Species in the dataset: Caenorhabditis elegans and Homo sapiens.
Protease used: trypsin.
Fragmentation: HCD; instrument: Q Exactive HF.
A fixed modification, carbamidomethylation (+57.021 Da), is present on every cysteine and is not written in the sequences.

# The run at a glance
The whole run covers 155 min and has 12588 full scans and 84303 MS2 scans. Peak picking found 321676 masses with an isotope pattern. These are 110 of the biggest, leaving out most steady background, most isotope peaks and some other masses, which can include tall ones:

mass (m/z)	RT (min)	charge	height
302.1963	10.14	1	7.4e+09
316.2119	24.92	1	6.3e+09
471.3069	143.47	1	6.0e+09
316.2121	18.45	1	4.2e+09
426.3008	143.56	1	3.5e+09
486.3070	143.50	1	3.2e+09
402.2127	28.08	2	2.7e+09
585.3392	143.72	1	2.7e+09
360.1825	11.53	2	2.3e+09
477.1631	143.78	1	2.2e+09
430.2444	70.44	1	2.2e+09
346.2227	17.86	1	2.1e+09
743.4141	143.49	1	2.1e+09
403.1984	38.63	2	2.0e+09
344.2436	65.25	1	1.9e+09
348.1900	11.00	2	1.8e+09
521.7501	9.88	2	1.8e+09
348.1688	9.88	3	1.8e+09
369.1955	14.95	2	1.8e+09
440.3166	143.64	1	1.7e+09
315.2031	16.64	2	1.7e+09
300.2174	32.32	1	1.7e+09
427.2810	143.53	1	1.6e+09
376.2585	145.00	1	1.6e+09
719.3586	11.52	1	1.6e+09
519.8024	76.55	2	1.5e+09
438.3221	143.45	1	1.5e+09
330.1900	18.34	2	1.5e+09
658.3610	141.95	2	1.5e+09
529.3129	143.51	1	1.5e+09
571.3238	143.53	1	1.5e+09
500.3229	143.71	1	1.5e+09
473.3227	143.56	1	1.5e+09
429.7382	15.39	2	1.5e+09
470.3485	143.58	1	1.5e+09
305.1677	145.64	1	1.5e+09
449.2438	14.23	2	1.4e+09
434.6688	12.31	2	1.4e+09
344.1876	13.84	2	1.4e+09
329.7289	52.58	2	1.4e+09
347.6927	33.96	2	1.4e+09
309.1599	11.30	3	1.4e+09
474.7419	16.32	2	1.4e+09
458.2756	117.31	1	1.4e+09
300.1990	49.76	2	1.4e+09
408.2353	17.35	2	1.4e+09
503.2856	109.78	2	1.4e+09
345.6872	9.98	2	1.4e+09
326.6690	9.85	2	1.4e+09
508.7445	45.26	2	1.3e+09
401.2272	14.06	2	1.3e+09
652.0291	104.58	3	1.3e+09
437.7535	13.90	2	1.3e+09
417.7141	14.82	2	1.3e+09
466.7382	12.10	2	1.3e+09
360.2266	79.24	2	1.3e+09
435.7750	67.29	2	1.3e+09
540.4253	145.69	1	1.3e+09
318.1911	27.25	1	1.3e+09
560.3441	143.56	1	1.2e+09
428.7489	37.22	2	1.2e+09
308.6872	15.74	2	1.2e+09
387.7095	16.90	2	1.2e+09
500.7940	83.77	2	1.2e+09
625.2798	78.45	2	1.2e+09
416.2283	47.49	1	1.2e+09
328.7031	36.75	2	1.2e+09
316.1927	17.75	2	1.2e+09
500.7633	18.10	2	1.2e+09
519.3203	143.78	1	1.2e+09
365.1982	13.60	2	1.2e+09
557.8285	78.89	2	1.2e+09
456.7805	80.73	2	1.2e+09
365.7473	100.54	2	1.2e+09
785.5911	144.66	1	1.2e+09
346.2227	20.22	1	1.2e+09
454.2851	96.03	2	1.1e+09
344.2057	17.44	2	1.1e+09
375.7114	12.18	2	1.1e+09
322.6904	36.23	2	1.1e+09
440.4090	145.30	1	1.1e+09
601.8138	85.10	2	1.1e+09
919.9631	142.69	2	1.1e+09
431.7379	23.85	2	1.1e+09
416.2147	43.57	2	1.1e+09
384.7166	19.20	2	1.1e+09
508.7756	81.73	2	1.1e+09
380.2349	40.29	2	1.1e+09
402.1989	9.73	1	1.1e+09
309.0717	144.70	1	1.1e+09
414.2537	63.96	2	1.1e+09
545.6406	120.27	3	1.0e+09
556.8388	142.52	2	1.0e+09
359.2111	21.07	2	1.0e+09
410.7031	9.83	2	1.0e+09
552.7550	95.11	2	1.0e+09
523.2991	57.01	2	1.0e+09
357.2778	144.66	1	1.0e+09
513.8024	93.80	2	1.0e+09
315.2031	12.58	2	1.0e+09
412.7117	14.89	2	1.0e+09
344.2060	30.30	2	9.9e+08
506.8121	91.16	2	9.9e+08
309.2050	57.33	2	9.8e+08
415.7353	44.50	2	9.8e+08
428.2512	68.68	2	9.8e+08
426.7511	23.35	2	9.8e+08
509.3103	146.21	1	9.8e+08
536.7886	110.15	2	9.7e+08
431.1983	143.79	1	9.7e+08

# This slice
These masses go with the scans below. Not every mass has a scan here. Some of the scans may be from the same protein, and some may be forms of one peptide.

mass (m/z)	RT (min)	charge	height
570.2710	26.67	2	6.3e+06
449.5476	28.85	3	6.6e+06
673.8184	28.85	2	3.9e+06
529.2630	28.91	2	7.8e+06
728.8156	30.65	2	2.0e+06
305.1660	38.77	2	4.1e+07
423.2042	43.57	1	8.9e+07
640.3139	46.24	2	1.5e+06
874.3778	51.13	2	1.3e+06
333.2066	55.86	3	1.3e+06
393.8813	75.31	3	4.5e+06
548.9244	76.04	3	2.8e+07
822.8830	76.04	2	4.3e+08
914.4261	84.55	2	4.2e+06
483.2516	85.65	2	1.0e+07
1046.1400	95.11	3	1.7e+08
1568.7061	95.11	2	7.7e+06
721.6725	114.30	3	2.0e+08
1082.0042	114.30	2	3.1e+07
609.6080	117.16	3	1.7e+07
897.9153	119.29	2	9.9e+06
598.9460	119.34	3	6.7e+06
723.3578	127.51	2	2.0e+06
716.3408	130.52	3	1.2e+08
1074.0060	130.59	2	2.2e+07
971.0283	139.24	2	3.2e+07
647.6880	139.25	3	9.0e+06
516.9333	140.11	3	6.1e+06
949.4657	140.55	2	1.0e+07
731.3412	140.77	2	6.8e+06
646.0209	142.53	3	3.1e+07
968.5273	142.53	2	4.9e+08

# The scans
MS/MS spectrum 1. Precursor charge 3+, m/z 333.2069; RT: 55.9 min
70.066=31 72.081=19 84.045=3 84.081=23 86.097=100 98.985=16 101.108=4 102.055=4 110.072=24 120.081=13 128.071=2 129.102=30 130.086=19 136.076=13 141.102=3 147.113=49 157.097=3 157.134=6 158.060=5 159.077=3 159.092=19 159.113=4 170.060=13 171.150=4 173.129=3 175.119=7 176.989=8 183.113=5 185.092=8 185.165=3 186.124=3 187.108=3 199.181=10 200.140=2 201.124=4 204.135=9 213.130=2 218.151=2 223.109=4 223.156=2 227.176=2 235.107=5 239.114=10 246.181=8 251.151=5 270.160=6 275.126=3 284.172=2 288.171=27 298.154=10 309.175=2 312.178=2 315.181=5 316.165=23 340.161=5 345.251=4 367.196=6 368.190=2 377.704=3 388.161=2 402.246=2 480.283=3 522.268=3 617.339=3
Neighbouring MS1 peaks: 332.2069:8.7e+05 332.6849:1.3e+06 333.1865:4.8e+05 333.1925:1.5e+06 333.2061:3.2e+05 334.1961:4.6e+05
Peptide candidates:
* THTLSLVVK (95%)
Assignments:
72.081,imm V
84.081,imm K-NH3
86.097,imm L/I
101.108,imm K
110.072,imm H
129.102,y1-H2O+
130.086,y1-NH3+
147.113,y1+
173.129,y3++
239.114,b2+
246.181,y2+
340.161,b3+
345.251,y3+
522.268,b5-H2O+

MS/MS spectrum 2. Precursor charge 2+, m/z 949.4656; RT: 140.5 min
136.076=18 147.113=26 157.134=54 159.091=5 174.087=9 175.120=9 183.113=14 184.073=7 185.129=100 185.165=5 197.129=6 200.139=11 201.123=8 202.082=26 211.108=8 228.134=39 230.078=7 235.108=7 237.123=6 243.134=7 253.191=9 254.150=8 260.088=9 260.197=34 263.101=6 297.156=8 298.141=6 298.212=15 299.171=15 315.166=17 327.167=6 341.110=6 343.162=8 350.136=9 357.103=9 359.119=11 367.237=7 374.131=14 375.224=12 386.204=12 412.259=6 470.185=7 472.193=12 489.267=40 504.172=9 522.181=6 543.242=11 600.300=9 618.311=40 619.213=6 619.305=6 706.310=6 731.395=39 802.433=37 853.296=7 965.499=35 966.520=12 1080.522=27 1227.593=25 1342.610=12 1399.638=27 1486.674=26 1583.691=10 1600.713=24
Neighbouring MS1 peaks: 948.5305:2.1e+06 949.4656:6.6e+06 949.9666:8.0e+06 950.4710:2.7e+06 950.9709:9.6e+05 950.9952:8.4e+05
Peptide candidates:
* LAINSGDFDYALENDIK (99%)
Assignments:
136.076,imm Y
147.113,y1+
157.134,a2+
174.087,NS-CO internal
184.073,NS-H2O internal
185.129,b2+
200.139,IN-CO internal
202.082,NS internal
228.134,IN internal
230.078,ND internal
235.108,YA internal
243.134,LE internal
260.088,SGD internal
260.197,y2+
263.101,DF internal
297.156,INS-H2O internal
298.212,b3+
299.171,AIN internal
315.166,INS internal
341.110,END-H2O internal
343.162,NDI internal
350.136,DYA internal
359.119,END internal
374.131,NSGD internal
375.224,y3+
386.204,AINS internal
412.259,b4+
489.267,y4+
600.300,y5-H2O+
618.311,y5+
731.395,y6+
802.433,y7+
965.499,y8+
1080.522,y9+
1227.593,y10+
1342.610,y11+
1399.638,y12+
1486.674,y13+
1583.691,y14-NH3+
1600.713,y14+

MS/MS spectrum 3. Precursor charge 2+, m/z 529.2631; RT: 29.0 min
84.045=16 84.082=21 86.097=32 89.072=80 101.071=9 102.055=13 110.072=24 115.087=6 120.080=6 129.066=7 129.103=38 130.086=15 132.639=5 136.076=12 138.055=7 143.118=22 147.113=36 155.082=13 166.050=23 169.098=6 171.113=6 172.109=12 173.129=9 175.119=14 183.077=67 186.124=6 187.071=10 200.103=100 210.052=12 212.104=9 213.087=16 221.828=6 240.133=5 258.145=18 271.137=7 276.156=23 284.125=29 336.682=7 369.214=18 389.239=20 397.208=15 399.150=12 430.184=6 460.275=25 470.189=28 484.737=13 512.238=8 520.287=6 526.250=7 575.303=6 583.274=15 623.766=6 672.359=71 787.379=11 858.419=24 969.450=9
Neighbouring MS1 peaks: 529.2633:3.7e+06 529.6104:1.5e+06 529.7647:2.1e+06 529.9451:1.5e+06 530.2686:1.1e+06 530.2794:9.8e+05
Peptide candidates:
* AQADPDAIEK (99%)
Assignments:
84.045,imm E-H2O
84.082,imm K-NH3
86.097,imm L/I
101.071,imm Q
102.055,imm E
129.103,y1-H2O+
130.086,y1-NH3+
147.113,y1+
172.109,a2+
183.077,b2-NH3+
187.071,AD internal
200.103,b2+
213.087,DP internal
258.145,y2-H2O+
271.137,b3+
276.156,y2+
284.125,ADP internal
336.682,y6++
389.239,y3+
397.208,PDAI internal
399.150,ADPD internal
460.275,y4+
484.737,y9-H2O++
526.250,PDAIE internal
575.303,y5+
672.359,y6+
787.379,y7+
858.419,y8+
969.450,y9-NH3+

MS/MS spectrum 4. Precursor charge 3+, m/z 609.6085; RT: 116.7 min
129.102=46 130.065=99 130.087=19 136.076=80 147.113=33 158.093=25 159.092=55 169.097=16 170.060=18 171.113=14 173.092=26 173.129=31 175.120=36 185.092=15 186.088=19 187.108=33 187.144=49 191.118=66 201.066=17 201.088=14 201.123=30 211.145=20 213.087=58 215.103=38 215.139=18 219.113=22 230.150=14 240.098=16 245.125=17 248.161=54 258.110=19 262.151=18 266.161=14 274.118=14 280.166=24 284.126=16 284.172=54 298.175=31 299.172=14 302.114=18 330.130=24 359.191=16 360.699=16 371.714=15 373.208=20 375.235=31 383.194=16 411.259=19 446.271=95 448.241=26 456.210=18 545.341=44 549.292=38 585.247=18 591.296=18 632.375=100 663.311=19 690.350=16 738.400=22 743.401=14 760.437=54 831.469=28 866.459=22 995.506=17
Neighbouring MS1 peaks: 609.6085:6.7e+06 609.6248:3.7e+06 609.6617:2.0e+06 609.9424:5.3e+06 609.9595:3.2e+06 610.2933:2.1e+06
Peptide candidates:
* VDDWAAETATW(diox)TAETK (25%)
* VDDW(diox)AAETATWTAETK (15%)
* other (60%)
Assignments, taking the likeliest candidate:
129.102,y1-H2O+
130.087,y1-NH3+
147.113,y1+
159.092,imm W
187.108,a2+
215.103,b2+
230.150,y2-H2O+
248.161,y2+
330.130,b3+
359.191,y3-H2O+
448.241,y4+
549.292,y5+

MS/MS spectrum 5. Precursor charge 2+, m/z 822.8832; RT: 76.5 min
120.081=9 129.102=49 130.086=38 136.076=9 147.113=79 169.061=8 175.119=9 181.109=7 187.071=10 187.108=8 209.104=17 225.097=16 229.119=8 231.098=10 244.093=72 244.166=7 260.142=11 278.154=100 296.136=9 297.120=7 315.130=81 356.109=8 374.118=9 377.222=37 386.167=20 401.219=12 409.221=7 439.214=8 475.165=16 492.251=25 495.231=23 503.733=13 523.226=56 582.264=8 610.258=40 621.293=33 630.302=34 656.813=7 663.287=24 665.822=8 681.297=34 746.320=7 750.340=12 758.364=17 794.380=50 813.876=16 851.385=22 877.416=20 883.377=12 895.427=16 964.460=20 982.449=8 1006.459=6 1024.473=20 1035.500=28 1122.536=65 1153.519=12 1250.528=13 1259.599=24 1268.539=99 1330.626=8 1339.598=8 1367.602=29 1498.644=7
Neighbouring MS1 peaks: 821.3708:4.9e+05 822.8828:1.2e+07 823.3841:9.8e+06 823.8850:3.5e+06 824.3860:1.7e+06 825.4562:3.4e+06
Peptide candidates:
* (ac)-SGGAAHSALTEEDVMK (99%)
Assignments:
129.102,y1-H2O+
130.086,y1-NH3+
147.113,y1+
169.061,b2-H2O+
181.109,AH-CO internal
187.071,b2+
209.104,AH internal
225.097,HS internal
231.098,TE internal
244.093,b3+
260.142,y2-H2O+
278.154,y2+
296.136,AHS internal
297.120,b4-H2O+
315.130,b4+
356.109,EED-H2O internal
374.118,EED internal
377.222,y3+
386.167,b5+
409.221,HSAL internal
439.214,b10-H2O++
475.165,TEED internal
492.251,y4+
495.231,a6+
503.733,b11-H2O++
523.226,b6+
582.264,a7+
610.258,b7+
621.293,y5+
630.302,y11++
656.813,y12-H2O++
663.287,b8-H2O+
665.822,y12++
681.297,b8+
750.340,y6+
758.364,y15++
794.380,b9+
813.876,precursor-H2O++
851.385,y7+
877.416,b10-H2O+
895.427,b10+
964.460,y8+
1006.459,b11-H2O+
1024.473,b11+
1035.500,y9+
1122.536,y10+
1153.519,b12+
1250.528,b13-H2O+
1259.599,y11+
1268.539,b13+
1330.626,y12+
1367.602,b14+
1498.644,b15+

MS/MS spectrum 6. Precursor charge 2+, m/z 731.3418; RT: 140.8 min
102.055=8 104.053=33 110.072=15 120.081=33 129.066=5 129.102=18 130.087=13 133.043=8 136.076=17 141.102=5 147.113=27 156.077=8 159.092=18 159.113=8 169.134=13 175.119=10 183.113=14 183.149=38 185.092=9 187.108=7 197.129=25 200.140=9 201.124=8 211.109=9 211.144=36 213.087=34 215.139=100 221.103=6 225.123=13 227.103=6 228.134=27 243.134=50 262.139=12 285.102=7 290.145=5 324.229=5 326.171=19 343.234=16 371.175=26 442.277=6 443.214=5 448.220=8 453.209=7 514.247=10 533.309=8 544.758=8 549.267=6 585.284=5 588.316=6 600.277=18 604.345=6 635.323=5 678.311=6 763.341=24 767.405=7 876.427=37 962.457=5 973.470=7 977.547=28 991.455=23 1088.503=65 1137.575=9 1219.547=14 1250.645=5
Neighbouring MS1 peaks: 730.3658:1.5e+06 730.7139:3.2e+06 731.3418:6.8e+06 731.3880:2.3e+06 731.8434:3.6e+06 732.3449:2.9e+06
Peptide candidates:
* EIMPDLYFYRD (99%)
Assignments:
102.055,a1+
104.053,imm M
120.081,imm F
136.076,imm Y
185.092,PD-CO internal
213.087,PD internal
215.139,a2+
225.123,b2-H2O+
243.134,b2+
290.145,y2+
326.171,PDL internal
453.209,y3+
544.758,y8++
600.277,y4+
763.341,y5+
876.427,y6+
991.455,y7+
1088.503,y8+
1219.547,y9+

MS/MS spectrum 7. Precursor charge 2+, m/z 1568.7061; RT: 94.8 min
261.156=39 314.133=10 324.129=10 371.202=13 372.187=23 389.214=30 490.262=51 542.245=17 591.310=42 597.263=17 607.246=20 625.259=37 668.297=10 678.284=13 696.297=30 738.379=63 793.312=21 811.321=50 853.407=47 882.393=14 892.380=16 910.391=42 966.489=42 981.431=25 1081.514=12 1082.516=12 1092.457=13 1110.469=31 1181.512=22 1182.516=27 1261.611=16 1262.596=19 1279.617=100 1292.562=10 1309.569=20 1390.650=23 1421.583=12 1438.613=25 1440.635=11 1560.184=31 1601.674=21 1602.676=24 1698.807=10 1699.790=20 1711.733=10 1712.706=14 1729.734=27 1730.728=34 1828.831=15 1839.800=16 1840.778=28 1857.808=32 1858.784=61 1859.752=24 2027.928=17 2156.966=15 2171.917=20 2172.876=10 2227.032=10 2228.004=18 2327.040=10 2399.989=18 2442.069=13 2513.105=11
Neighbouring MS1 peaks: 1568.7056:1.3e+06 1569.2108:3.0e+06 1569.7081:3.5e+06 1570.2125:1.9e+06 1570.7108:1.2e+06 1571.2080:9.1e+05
Peptide candidates:
* EETGAHADVAEAQEYQQPTDIDFTTQGGK (99%)
Assignments:
261.156,y3+
314.133,PTD internal
324.129,HAD internal
371.202,y4-H2O+
372.187,y4-NH3+
389.214,y4+
490.262,y5+
542.245,PTDID internal
591.310,y6+
597.263,a6+
607.246,b6-H2O+
625.259,b6+
668.297,a7+
678.284,b7-H2O+
696.297,b7+
738.379,y7+
793.312,b8-H2O+
811.321,b8+
853.407,y8+
882.393,a9+
892.380,b9-H2O+
910.391,b9+
966.489,y9+
981.431,b10+
1081.514,y10+
1082.516,y10+ isotope
1092.457,b11-H2O+
1110.469,b11+
1181.512,b12+
1182.516,b12+ isotope
1261.611,y12-H2O+
1262.596,y12-NH3+
1279.617,y12+
1309.569,b13+
1390.650,y13-NH3+
1421.583,b14-NH3+
1438.613,b14+
1560.184,precursor-NH3++
1601.674,b15+
1602.676,b15+ isotope
1698.807,y15+
1711.733,b16-H2O+
1712.706,b16-NH3+
1729.734,b16+
1730.728,b16+ isotope
1840.778,b17-NH3+
1857.808,b17+
2227.032,y20+

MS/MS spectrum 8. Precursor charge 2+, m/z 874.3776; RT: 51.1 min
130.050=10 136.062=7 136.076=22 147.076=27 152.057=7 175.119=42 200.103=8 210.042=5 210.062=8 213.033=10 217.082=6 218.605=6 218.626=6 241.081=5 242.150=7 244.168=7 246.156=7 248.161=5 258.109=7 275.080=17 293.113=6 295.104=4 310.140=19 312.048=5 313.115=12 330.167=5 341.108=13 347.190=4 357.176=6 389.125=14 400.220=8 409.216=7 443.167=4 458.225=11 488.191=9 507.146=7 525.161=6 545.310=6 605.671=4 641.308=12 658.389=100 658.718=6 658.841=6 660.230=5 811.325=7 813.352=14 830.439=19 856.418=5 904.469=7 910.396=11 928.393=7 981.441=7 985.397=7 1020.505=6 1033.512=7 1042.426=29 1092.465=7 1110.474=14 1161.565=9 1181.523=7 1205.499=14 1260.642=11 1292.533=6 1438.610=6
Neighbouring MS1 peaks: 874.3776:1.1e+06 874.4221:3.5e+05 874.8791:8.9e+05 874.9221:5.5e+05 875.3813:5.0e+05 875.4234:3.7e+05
Compared with scan 7, the neutral mass is about 1388.66 Da lighter. Shared peaks include scan 7's b8+, b9+, b10+, b11+, b12+ and b14+.
Peptide candidates:
* EETGAHADVAEAQEYQ (99%)
Assignments:
130.050,y1-NH3+
136.076,imm Y
147.076,y1+
241.081,b2-H2O+
293.113,y2-NH3+
310.140,y2+
357.176,ADVA internal
488.191,b5+
811.325,b8+
910.396,b9+
981.441,b10+
1092.465,b11-H2O+
1110.474,b11+
1181.523,b12+
1292.533,b13-NH3+
1438.610,b14+

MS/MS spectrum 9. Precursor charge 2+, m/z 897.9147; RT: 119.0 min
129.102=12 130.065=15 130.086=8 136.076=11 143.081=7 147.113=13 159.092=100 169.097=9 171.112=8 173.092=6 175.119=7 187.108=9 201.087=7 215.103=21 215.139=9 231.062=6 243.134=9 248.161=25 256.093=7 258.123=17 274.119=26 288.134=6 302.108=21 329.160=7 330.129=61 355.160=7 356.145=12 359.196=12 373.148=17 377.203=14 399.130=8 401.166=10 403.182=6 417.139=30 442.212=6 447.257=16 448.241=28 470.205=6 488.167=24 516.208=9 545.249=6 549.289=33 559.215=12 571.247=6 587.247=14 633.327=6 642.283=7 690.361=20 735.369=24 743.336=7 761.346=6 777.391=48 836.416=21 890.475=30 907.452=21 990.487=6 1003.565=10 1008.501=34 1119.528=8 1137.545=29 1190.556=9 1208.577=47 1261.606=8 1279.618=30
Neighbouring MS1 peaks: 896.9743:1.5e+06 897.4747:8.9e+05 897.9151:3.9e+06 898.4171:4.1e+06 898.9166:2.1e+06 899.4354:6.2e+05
Peptide candidates:
* VDDWAAETATWTAETK (99%)
Assignments:
129.102,y1-H2O+
130.086,y1-NH3+
143.081,AA internal
147.113,y1+
159.092,imm W
173.092,TA internal
187.108,a2+
201.087,AE internal
215.103,b2+
231.062,DD internal
248.161,y2+
258.123,WA internal
288.134,TW internal
329.160,WAA internal
330.129,b3+
359.196,y3-H2O+
373.148,DWA internal
377.203,y3+
403.182,ETAT internal
417.139,DDW internal
448.241,y4+
516.208,b4+
549.289,y5+
587.247,b5+
735.369,y6+
836.416,y7+
907.452,y8+
990.487,y9-H2O+
1008.501,y9+
1119.528,y10-H2O+
1137.545,y10+
1208.577,y11+
1261.606,y12-H2O+
1279.618,y12+

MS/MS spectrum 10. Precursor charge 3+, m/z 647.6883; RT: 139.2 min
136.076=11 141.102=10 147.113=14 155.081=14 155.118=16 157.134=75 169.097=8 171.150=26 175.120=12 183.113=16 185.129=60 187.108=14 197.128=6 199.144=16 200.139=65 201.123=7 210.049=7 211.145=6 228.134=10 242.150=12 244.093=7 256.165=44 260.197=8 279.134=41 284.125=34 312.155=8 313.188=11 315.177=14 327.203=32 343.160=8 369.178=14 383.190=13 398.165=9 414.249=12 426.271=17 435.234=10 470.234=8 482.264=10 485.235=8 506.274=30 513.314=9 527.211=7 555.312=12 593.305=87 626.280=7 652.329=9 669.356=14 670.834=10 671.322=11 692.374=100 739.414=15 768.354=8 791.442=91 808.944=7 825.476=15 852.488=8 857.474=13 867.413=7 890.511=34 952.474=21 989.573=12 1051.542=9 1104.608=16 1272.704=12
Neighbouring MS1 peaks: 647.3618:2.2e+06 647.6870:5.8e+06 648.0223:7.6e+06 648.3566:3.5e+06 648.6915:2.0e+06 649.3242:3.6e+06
Peptide candidates:
* AIAAVENPADVVVVSARPY (99%)
Assignments:
136.076,imm Y
141.102,PA-CO internal
157.134,a2+
169.097,PA internal
171.150,VV-CO internal
185.129,b2+
187.108,VS internal
199.144,VV internal
242.150,AAV internal
244.093,EN internal
256.165,b3+
279.134,y2+
284.125,PAD internal
315.177,SAR internal
327.203,b4+
343.160,VEN internal
383.190,PADV internal
398.165,NPAD internal
414.249,VSAR internal
426.271,b5+
435.234,y3+
482.264,PADVV internal
506.274,y4+
555.312,b6+
593.305,y5+
652.329,b7-NH3+
669.356,b7+
692.374,y6+
791.442,y7+
890.511,y8+
952.474,b10+
989.573,y9+
1051.542,b11+
1104.608,y10+
1272.704,y12+

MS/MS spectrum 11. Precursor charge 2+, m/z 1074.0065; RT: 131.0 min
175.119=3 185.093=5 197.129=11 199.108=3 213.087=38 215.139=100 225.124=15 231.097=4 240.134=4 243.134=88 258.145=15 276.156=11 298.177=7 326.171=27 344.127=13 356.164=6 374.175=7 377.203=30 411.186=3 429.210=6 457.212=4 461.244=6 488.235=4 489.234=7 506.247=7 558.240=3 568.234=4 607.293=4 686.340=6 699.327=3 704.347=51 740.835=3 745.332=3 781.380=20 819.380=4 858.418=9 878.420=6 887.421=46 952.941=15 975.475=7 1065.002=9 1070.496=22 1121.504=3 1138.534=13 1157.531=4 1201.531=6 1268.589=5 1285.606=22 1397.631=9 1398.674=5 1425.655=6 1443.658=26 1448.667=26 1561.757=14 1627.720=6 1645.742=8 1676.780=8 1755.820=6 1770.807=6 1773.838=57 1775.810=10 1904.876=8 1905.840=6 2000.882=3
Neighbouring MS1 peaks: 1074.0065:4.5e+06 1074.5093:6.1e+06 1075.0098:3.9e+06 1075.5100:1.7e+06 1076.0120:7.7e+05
Compared with scan 6, the neutral mass is about 685.33 Da heavier. Shared peaks include scan 6's b2+. Moved by the same mass: that scan's y2+ to 975.475 (y8+ here), y3+ to 1138.534 (y9+ here), y4+ to 1285.606 (y10+ here), y5+ to 1448.667 (y11+ here), y6+ to 1561.757 (y12+ here).
Peptide candidates:
* EIMPDLYFYRDPTETEK (99%)
Assignments:
185.093,PD-CO internal
199.108,PT internal
213.087,PD internal
215.139,a2+
225.124,b2-H2O+
231.097,TE internal
243.134,b2+
258.145,y2-H2O+
276.156,y2+
326.171,PDL internal
344.127,MPD internal
356.164,b3-H2O+
374.175,b3+
377.203,y3+
457.212,IMPD internal
488.235,y4-H2O+
489.234,PDLY internal
506.247,y4+
558.240,PTETE internal
607.293,y5+
686.340,y6-H2O+
704.347,y6+
781.380,y12++
819.380,y7+
878.420,y14-H2O++
887.421,y14++
952.941,y15++
975.475,y8+
1065.002,precursor-H2O++
1121.504,y9-NH3+
1138.534,y9+
1268.589,y10-NH3+
1285.606,y10+
1425.655,b11-H2O+
1443.658,b11+
1448.667,y11+
1561.757,y12+
1676.780,y13+
1755.820,y14-H2O+
1770.807,b14+
1773.838,y14+
1904.876,y15+
2000.882,b16+

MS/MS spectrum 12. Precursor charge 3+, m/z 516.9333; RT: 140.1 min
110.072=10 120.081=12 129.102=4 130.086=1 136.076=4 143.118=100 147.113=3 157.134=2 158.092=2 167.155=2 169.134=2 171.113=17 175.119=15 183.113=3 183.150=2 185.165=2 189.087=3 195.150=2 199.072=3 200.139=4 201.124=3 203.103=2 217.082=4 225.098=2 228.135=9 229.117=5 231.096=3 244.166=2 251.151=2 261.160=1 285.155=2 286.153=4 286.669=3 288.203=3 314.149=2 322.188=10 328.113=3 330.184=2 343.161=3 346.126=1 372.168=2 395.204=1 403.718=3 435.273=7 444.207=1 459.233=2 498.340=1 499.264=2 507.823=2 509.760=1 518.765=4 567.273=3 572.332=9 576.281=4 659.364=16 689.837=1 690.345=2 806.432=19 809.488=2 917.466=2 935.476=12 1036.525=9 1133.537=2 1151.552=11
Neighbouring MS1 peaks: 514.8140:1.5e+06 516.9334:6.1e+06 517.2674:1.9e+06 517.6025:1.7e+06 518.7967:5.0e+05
Peptide candidates:
* GIGGLDTEFSHIFR (99%)
Assignments:
110.072,imm H
120.081,imm F
143.118,a2+
158.092,y1-NH3+
171.113,b2+
175.119,y1+
189.087,DT-CO internal
199.072,DT-H2O internal
200.139,a3+
201.124,LD-CO internal
203.103,TE-CO internal
217.082,DT internal
225.098,SH internal
228.135,b3+
229.117,LD internal
231.096,TE internal
251.151,HI internal
261.160,IF internal
285.155,b4+
286.669,y4++
322.188,y2+
328.113,DTE-H2O internal
330.184,y5++
343.161,GGLD internal
346.126,DTE internal
372.168,FSH internal
395.204,y6-NH3++
403.718,y6++
435.273,y3+
459.233,y7-H2O++
509.760,y8-H2O++
518.765,y8++
567.273,y9-H2O++
572.332,y4+
576.281,y9++
659.364,y5+
689.837,y12++
690.345,y12++ isotope
806.432,y6+
917.466,y7-H2O+
935.476,y7+
1036.525,y8+
1133.537,y9-H2O+
1151.552,y9+

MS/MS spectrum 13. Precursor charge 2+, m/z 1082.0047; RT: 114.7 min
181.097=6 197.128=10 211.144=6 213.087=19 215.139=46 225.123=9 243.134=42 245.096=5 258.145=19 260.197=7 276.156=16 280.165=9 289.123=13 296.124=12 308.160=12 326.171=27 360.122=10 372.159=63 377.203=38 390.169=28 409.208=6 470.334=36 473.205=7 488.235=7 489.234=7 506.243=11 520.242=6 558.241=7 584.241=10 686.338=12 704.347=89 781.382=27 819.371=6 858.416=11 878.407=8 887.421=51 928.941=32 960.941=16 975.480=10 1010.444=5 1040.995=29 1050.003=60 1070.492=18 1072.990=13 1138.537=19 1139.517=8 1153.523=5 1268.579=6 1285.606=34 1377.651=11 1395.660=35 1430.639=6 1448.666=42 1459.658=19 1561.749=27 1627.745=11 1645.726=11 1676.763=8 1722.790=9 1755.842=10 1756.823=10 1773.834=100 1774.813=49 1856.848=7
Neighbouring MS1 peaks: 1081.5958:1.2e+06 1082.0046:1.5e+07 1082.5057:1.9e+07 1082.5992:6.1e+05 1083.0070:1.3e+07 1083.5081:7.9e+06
Against scan 11, this peptide measures about 16.00 Da heavier. Recurring here: scan 11's y9+, y10+, y11+, y12+, y12++, y13+, y14+ and y14++. Moved by the same mass, divided by the ion's charge: scan 11's b3+ to 390.169, b11+ to 1459.658, y15++ to 960.941.
Peptide candidates:
* EIM(ox)PDLYFYRDPTETEK (99%)
Assignments:
213.087,PD internal
215.139,a2+
225.123,b2-H2O+
243.134,b2+
245.096,M(ox)P internal
258.145,y2-H2O+
276.156,y2+
326.171,b3-CH4SO+
360.122,M(ox)PD internal
372.159,b3-H2O+
377.203,y3+
390.169,b3+
473.205,IM(ox)PD internal
488.235,y8++
489.234,PDLY internal
506.243,y4+
558.241,PTETE internal
584.241,b5-H2O+
686.338,y6-H2O+
704.347,y6+
781.382,y12++
819.371,y7+
887.421,y14++
928.941,y15-CH4SO++
960.941,y15++
975.480,y8+
1050.003,precursor-CH4SO++
1072.990,precursor-H2O++
1138.537,y9+
1268.579,y10-NH3+
1285.606,y10+
1395.660,b11-CH4SO+
1448.666,y11+
1459.658,b11+
1561.749,y12+
1676.763,y13+
1722.790,b14-CH4SO+
1755.842,y14-H2O+
1756.823,y14-NH3+
1773.834,y14+

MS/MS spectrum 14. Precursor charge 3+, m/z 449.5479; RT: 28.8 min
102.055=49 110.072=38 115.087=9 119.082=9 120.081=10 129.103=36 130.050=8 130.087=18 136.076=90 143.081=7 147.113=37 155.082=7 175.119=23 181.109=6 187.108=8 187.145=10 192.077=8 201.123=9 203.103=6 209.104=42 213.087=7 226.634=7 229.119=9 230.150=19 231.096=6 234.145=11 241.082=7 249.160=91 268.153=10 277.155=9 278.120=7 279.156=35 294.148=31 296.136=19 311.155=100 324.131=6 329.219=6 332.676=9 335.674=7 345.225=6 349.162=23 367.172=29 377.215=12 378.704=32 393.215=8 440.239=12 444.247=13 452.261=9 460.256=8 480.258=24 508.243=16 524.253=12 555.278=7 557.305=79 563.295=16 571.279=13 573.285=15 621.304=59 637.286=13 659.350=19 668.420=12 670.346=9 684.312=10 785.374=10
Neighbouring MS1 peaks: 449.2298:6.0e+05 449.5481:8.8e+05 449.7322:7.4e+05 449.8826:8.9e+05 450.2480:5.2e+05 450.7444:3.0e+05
Peptide candidates:
* AHSALTEEDVM(ox)K (99%)
Assignments:
102.055,imm E
110.072,imm H
129.103,y1-H2O+
130.087,y1-NH3+
147.113,y1+
181.109,a2+
209.104,b2+
230.150,y2-CH4SO+
294.148,y2+
296.136,b3+
329.219,y3-CH4SO+
349.162,b4-H2O+
367.172,b4+
393.215,y3+
444.247,y4-CH4SO+
452.261,a5+
480.258,b5+
508.243,y4+
563.295,b6-H2O+
573.285,y5-CH4SO+
637.286,y5+

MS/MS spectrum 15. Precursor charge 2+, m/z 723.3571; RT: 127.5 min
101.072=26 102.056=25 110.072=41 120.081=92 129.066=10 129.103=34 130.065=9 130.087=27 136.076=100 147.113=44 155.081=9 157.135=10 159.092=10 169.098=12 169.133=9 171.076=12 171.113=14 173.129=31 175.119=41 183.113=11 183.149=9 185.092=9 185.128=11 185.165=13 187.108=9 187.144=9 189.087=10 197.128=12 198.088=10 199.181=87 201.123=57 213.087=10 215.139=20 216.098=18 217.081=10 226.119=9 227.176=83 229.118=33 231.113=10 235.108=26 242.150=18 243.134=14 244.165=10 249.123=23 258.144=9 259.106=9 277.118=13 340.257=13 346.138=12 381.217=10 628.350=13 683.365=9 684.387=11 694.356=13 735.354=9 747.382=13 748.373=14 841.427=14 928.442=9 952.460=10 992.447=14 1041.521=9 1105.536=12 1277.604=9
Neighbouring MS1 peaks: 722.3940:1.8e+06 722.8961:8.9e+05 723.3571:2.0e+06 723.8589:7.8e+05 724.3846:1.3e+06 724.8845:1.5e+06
Peptide candidates:
* EFSIQFGGQAFSK (90%)
Assignments:
101.072,imm Q
102.056,a1+
120.081,imm F
129.103,y1-H2O+
130.087,y1-NH3+
147.113,y1+
249.123,a2+
259.106,b2-H2O+
277.118,b2+
346.138,b3-H2O+
381.217,y3+
694.356,y7+
841.427,y8+
952.460,y9-NH3+

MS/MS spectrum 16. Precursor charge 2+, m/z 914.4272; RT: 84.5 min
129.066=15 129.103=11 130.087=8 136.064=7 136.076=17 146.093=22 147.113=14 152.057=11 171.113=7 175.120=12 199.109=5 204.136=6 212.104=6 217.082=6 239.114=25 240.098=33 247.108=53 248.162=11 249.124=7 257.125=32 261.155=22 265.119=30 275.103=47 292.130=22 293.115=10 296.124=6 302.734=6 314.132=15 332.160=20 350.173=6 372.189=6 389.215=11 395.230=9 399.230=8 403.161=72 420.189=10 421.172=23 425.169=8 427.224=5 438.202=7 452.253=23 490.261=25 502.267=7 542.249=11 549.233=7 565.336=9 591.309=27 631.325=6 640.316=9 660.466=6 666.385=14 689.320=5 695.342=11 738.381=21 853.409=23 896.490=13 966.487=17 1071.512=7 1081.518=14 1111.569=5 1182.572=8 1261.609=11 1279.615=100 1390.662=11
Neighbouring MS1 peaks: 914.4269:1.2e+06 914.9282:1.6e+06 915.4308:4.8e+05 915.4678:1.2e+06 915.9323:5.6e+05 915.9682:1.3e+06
Relative to scan 7, this peptide measures about 1308.56 Da lighter. The peaks in common include scan 7's y4+, y5+, y6+, y7+, y8+, y9+, y10+ and y12+. Shifted by that mass: that scan's b15+ to 293.115 (b2+ here), b16+ to 421.172 (b3+ here).
Peptide candidates:
* EYQQPTDIDFTTQGGK (99%)
Assignments:
129.103,y1-H2O+
130.087,y1-NH3+
136.076,imm Y
147.113,y1+
171.113,PT-CO internal
199.109,PT internal
204.136,y2+
217.082,TD internal
249.124,FT internal
257.125,QQ internal
261.155,y3+
265.119,a2+
275.103,b2-H2O+
292.130,YQ internal
293.115,b2+
332.160,FTT-H2O internal
350.173,FTT internal
372.189,y4-NH3+
389.215,y4+
403.161,b3-H2O+
420.189,YQQ internal
421.172,b3+
490.261,y5+
542.249,PTDID internal
549.233,b4+
591.309,y6+
640.316,y12++
689.320,PTDIDF internal
695.342,y13-H2O++
738.381,y7+
853.409,y8+
966.487,y9+
1081.518,y10+
1182.572,y11+
1261.609,y12-H2O+
1279.615,y12+
1390.662,y13-NH3+

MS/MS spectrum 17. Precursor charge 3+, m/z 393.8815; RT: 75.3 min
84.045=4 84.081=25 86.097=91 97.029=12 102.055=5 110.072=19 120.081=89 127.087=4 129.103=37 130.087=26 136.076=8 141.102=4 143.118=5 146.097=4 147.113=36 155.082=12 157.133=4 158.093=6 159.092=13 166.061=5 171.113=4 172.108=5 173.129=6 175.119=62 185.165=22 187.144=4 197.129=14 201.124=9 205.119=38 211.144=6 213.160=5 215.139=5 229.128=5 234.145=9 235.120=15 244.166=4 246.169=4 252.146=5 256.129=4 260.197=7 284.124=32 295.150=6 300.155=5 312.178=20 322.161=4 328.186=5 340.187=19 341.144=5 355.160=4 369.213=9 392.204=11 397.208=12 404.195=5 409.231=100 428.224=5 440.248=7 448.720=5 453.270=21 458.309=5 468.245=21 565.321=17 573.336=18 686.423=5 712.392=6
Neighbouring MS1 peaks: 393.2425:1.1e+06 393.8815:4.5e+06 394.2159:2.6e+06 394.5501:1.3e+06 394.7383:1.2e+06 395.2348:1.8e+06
Peptide candidates:
* PGEIAFGVPHR (99%)
Assignments:
84.045,imm E-H2O
86.097,imm L/I
102.055,imm E
110.072,imm H
120.081,imm F
127.087,a2+
155.082,b2+
158.093,y1-NH3+
175.119,y1+
197.129,VP internal
205.119,y3++
235.120,PH internal
256.129,a3+
284.124,b3+
295.150,y2-NH3+
300.155,GEI internal
312.178,y2+
369.213,a4+
392.204,y3-NH3+
397.208,b4+
409.231,y3+
440.248,y8-NH3++
468.245,b5+
565.321,y5+
712.392,y6+

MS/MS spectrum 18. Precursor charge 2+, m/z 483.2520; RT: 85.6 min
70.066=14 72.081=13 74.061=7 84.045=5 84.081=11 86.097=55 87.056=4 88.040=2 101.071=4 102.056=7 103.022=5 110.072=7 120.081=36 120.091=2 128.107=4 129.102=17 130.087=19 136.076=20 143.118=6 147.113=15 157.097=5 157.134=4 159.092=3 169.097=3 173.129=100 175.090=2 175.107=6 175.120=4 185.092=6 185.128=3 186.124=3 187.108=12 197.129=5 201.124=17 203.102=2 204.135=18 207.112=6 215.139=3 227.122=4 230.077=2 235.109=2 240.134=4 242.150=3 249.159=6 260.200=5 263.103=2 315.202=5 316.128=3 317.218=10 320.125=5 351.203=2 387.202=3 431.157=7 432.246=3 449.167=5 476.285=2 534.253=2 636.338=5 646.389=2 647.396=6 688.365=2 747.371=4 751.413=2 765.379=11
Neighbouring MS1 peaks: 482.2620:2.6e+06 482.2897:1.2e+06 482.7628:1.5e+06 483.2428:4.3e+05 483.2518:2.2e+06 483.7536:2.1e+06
Peptide candidates:
* SIEGFDIGK (99%)
Assignments:
84.045,imm E-H2O
84.081,imm K-NH3
86.097,imm L/I
88.040,imm D
102.056,imm E
120.081,imm F
129.102,y1-H2O+
130.087,y1-NH3+
147.113,y1+
173.129,a2+
186.124,y2-H2O+
187.108,y2-NH3+
201.124,b2+
204.135,y2+
235.109,FD-CO internal
263.103,FD internal
317.218,y3+
320.125,GFD internal
432.246,y4+
449.167,EGFD internal
534.253,b5+
636.338,y6+
747.371,y7-H2O+
765.379,y7+

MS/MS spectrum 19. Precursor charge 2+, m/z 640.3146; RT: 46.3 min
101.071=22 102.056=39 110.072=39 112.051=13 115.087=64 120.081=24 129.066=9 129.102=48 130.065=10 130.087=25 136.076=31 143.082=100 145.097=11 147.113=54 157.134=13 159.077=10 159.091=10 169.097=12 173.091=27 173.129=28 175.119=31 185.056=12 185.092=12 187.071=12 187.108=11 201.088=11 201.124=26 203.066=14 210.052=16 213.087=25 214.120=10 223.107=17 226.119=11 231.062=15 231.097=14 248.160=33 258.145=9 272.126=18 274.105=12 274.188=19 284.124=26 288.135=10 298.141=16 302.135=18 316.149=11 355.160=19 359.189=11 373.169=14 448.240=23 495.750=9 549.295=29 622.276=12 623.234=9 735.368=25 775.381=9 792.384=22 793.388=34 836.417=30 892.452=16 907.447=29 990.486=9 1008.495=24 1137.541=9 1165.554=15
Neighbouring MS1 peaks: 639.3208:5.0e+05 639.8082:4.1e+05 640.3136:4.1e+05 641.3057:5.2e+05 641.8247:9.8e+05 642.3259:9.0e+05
Against scan 9, this peptide measures about 515.20 Da lighter. Shared peaks include that scan's y2+, y4+, y5+, y6+, y7+, y8+, y9+ and y10+.
Peptide candidates:
* AAETATWTAETK (99%)
Assignments:
102.056,imm E
115.087,a2+
129.102,y1-H2O+
130.087,y1-NH3+
143.082,b2+
147.113,y1+
159.091,imm W
248.160,y2+
272.126,b3+
284.124,AET-H2O internal
302.135,AET internal
355.160,b4-H2O+
359.189,y3-H2O+
373.169,b4+
448.240,y4+
495.750,y9-H2O++
549.295,y5+
735.368,y6+
836.417,y7+
907.447,y8+
990.486,y9-H2O+
1008.495,y9+
1137.541,y10+

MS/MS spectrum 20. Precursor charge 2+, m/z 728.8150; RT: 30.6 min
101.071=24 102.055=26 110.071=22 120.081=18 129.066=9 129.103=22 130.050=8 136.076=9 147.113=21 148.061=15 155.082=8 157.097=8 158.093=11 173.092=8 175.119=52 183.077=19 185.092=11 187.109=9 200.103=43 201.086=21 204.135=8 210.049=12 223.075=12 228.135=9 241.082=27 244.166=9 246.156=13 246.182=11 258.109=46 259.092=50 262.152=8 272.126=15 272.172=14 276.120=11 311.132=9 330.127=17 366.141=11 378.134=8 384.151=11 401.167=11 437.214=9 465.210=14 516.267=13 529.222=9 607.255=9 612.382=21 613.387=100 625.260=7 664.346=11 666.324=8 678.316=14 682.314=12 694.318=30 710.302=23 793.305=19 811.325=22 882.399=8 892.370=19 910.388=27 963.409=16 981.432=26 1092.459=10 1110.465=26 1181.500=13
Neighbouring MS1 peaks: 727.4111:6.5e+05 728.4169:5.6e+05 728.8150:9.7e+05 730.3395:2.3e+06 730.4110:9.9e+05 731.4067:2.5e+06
Relative to scan 8, this peptide measures about 291.13 Da lighter. Recurring here: that scan's b8+, b9+, b10+, b11+ and b12+.
Peptide candidates:
* EETGAHADVAEAQE (99%)
Assignments:
101.071,imm Q
102.055,a1+
110.071,imm H
130.050,y1-H2O+
148.061,y1+
241.082,b2-H2O+
258.109,y2-H2O+
259.092,b2+
272.126,AEA internal
276.120,y2+
330.127,y3-NH3+
529.222,y5-H2O+
607.255,b6-H2O+
625.260,b6+
793.305,b8-H2O+
811.325,b8+
882.399,a9+
892.370,b9-H2O+
910.388,b9+
963.409,b10-H2O+
981.432,b10+
1092.459,b11-H2O+
1110.465,b11+
1181.500,b12+

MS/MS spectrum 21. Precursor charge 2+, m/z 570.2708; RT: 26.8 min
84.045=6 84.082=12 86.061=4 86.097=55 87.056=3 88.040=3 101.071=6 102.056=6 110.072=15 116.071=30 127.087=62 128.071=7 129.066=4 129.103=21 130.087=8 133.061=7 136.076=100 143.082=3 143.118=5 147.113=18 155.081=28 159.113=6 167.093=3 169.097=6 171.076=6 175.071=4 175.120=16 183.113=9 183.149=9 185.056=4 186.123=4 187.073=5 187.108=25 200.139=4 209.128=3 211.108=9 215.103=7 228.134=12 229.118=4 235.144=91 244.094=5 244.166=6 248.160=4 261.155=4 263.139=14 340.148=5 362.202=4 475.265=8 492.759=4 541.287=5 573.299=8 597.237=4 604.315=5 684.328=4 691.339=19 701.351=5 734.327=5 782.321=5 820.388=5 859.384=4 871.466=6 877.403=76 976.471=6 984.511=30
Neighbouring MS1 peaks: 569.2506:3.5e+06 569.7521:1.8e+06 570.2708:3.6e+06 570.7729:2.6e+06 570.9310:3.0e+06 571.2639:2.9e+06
Peptide candidates:
* YVGESESNVR (99%)
Assignments:
84.045,imm E-H2O
87.056,imm N
102.056,imm E
136.076,imm Y
175.120,y1+
235.144,a2+
263.139,b2+
475.265,y4+
604.315,y5+
691.339,y6+
820.388,y7+
859.384,y8-H2O+
877.403,y8+
976.471,y9+

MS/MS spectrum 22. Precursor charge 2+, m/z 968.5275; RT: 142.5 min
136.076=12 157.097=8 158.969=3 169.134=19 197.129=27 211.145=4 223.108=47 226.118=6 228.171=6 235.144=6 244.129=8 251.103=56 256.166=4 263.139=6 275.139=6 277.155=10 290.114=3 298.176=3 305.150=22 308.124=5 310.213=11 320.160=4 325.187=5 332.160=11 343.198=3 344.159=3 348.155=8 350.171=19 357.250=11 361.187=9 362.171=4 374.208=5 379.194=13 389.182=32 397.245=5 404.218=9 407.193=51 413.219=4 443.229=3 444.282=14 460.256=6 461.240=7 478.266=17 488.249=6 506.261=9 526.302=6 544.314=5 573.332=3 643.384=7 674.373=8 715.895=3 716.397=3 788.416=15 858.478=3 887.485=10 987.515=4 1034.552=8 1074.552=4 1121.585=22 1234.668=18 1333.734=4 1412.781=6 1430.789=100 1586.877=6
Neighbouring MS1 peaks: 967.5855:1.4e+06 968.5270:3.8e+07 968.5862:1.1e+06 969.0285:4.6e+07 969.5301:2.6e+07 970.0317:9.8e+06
Peptide candidates:
* SYVGVPVISFVNTESPLK (99%)
Assignments:
136.076,imm Y
157.097,VG internal
169.134,VP-CO internal
197.129,VP internal
211.145,PL internal
223.108,a2+
235.144,YV-CO internal
251.103,b2+
256.166,VGV internal
263.139,YV internal
298.176,SPL internal
310.213,PVI internal
320.160,YVG internal
332.160,b3-H2O+
350.171,b3+
357.250,y3+
361.187,FVN internal
389.182,b4-H2O+
397.245,PVIS internal
407.193,b4+
444.282,y4+
478.266,a5+
488.249,b5-H2O+
506.261,b5+
544.314,PVISF internal
643.384,PVISFV internal
674.373,y6+
715.895,y13++
716.397,y13++ isotope
788.416,y7+
887.485,y8+
1034.552,y9+
1121.585,y10+
1234.668,y11+
1333.734,y12+
1412.781,y13-H2O+
1430.789,y13+
1586.877,y15+

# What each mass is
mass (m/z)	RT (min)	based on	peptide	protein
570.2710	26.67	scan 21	YVGESESNVR	nsf-1
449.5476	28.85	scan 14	AHSALTEEDVM(ox)K	rps-0
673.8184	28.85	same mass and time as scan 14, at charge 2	AHSALTEEDVM(ox)K	rps-0
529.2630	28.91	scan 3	AQADPDAIEK	nsf-1
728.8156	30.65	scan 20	EETGAHADVAEAQE	rps-0
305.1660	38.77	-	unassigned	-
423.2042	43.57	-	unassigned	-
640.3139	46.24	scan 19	AAETATWTAETK	rps-0
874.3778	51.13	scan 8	EETGAHADVAEAQEYQ	rps-0
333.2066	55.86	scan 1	THTLSLVVK	nsf-1
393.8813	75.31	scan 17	PGEIAFGVPHR	nsf-1
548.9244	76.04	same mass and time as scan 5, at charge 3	(ac)-SGGAAHSALTEEDVMK	rps-0
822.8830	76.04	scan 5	(ac)-SGGAAHSALTEEDVMK	rps-0
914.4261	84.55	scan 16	EYQQPTDIDFTTQGGK	rps-0
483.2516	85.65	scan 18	SIEGFDIGK	nsf-1
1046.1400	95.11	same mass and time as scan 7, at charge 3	EETGAHADVAEAQEYQQPTDIDFTTQGGK	rps-0
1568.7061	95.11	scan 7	EETGAHADVAEAQEYQQPTDIDFTTQGGK	rps-0
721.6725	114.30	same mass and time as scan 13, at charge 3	EIM(ox)PDLYFYRDPTETEK	rps-0
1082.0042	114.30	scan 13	EIM(ox)PDLYFYRDPTETEK	rps-0
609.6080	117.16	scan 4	VDDWAAETATW(diox)TAETK (only a guess)	rps-0, if the peptide is right
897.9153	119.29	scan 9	VDDWAAETATWTAETK	rps-0
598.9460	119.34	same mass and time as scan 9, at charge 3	VDDWAAETATWTAETK	rps-0
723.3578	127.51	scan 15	EFSIQFGGQAFSK	nsf-1
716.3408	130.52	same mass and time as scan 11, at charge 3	EIMPDLYFYRDPTETEK	rps-0
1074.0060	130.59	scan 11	EIMPDLYFYRDPTETEK	rps-0
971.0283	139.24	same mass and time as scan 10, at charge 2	AIAAVENPADVVVVSARPY	rps-0
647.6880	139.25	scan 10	AIAAVENPADVVVVSARPY	rps-0
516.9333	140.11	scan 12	GIGGLDTEFSHIFR	nsf-1
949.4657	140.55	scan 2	LAINSGDFDYALENDIK	nsf-1
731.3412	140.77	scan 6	EIMPDLYFYRD	rps-0
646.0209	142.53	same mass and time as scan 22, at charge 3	SYVGVPVISFVNTESPLK	rps-0
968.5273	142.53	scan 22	SYVGVPVISFVNTESPLK	rps-0

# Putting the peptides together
- Scans 1, 2, 3, 12, 15, 17, 18 and 21: 8 peptides of Vesicle-fusing ATPase (nsf-1, Q94392). These scans cover residues 121-131, 183-195, 211-228, 296-309, 371-380 and 540-566 of its 824 residues.
- Scans 5, 6, 7, 8, 9, 10, 11, 13, 14, 16, 19, 20 and 22: 12 peptides of Small ribosomal subunit protein uS2 (rps-0, P46769). These scans cover residues 2-17, 64-82, 138-155 and 201-262 of its 276 residues. Scan 4 may belong here too.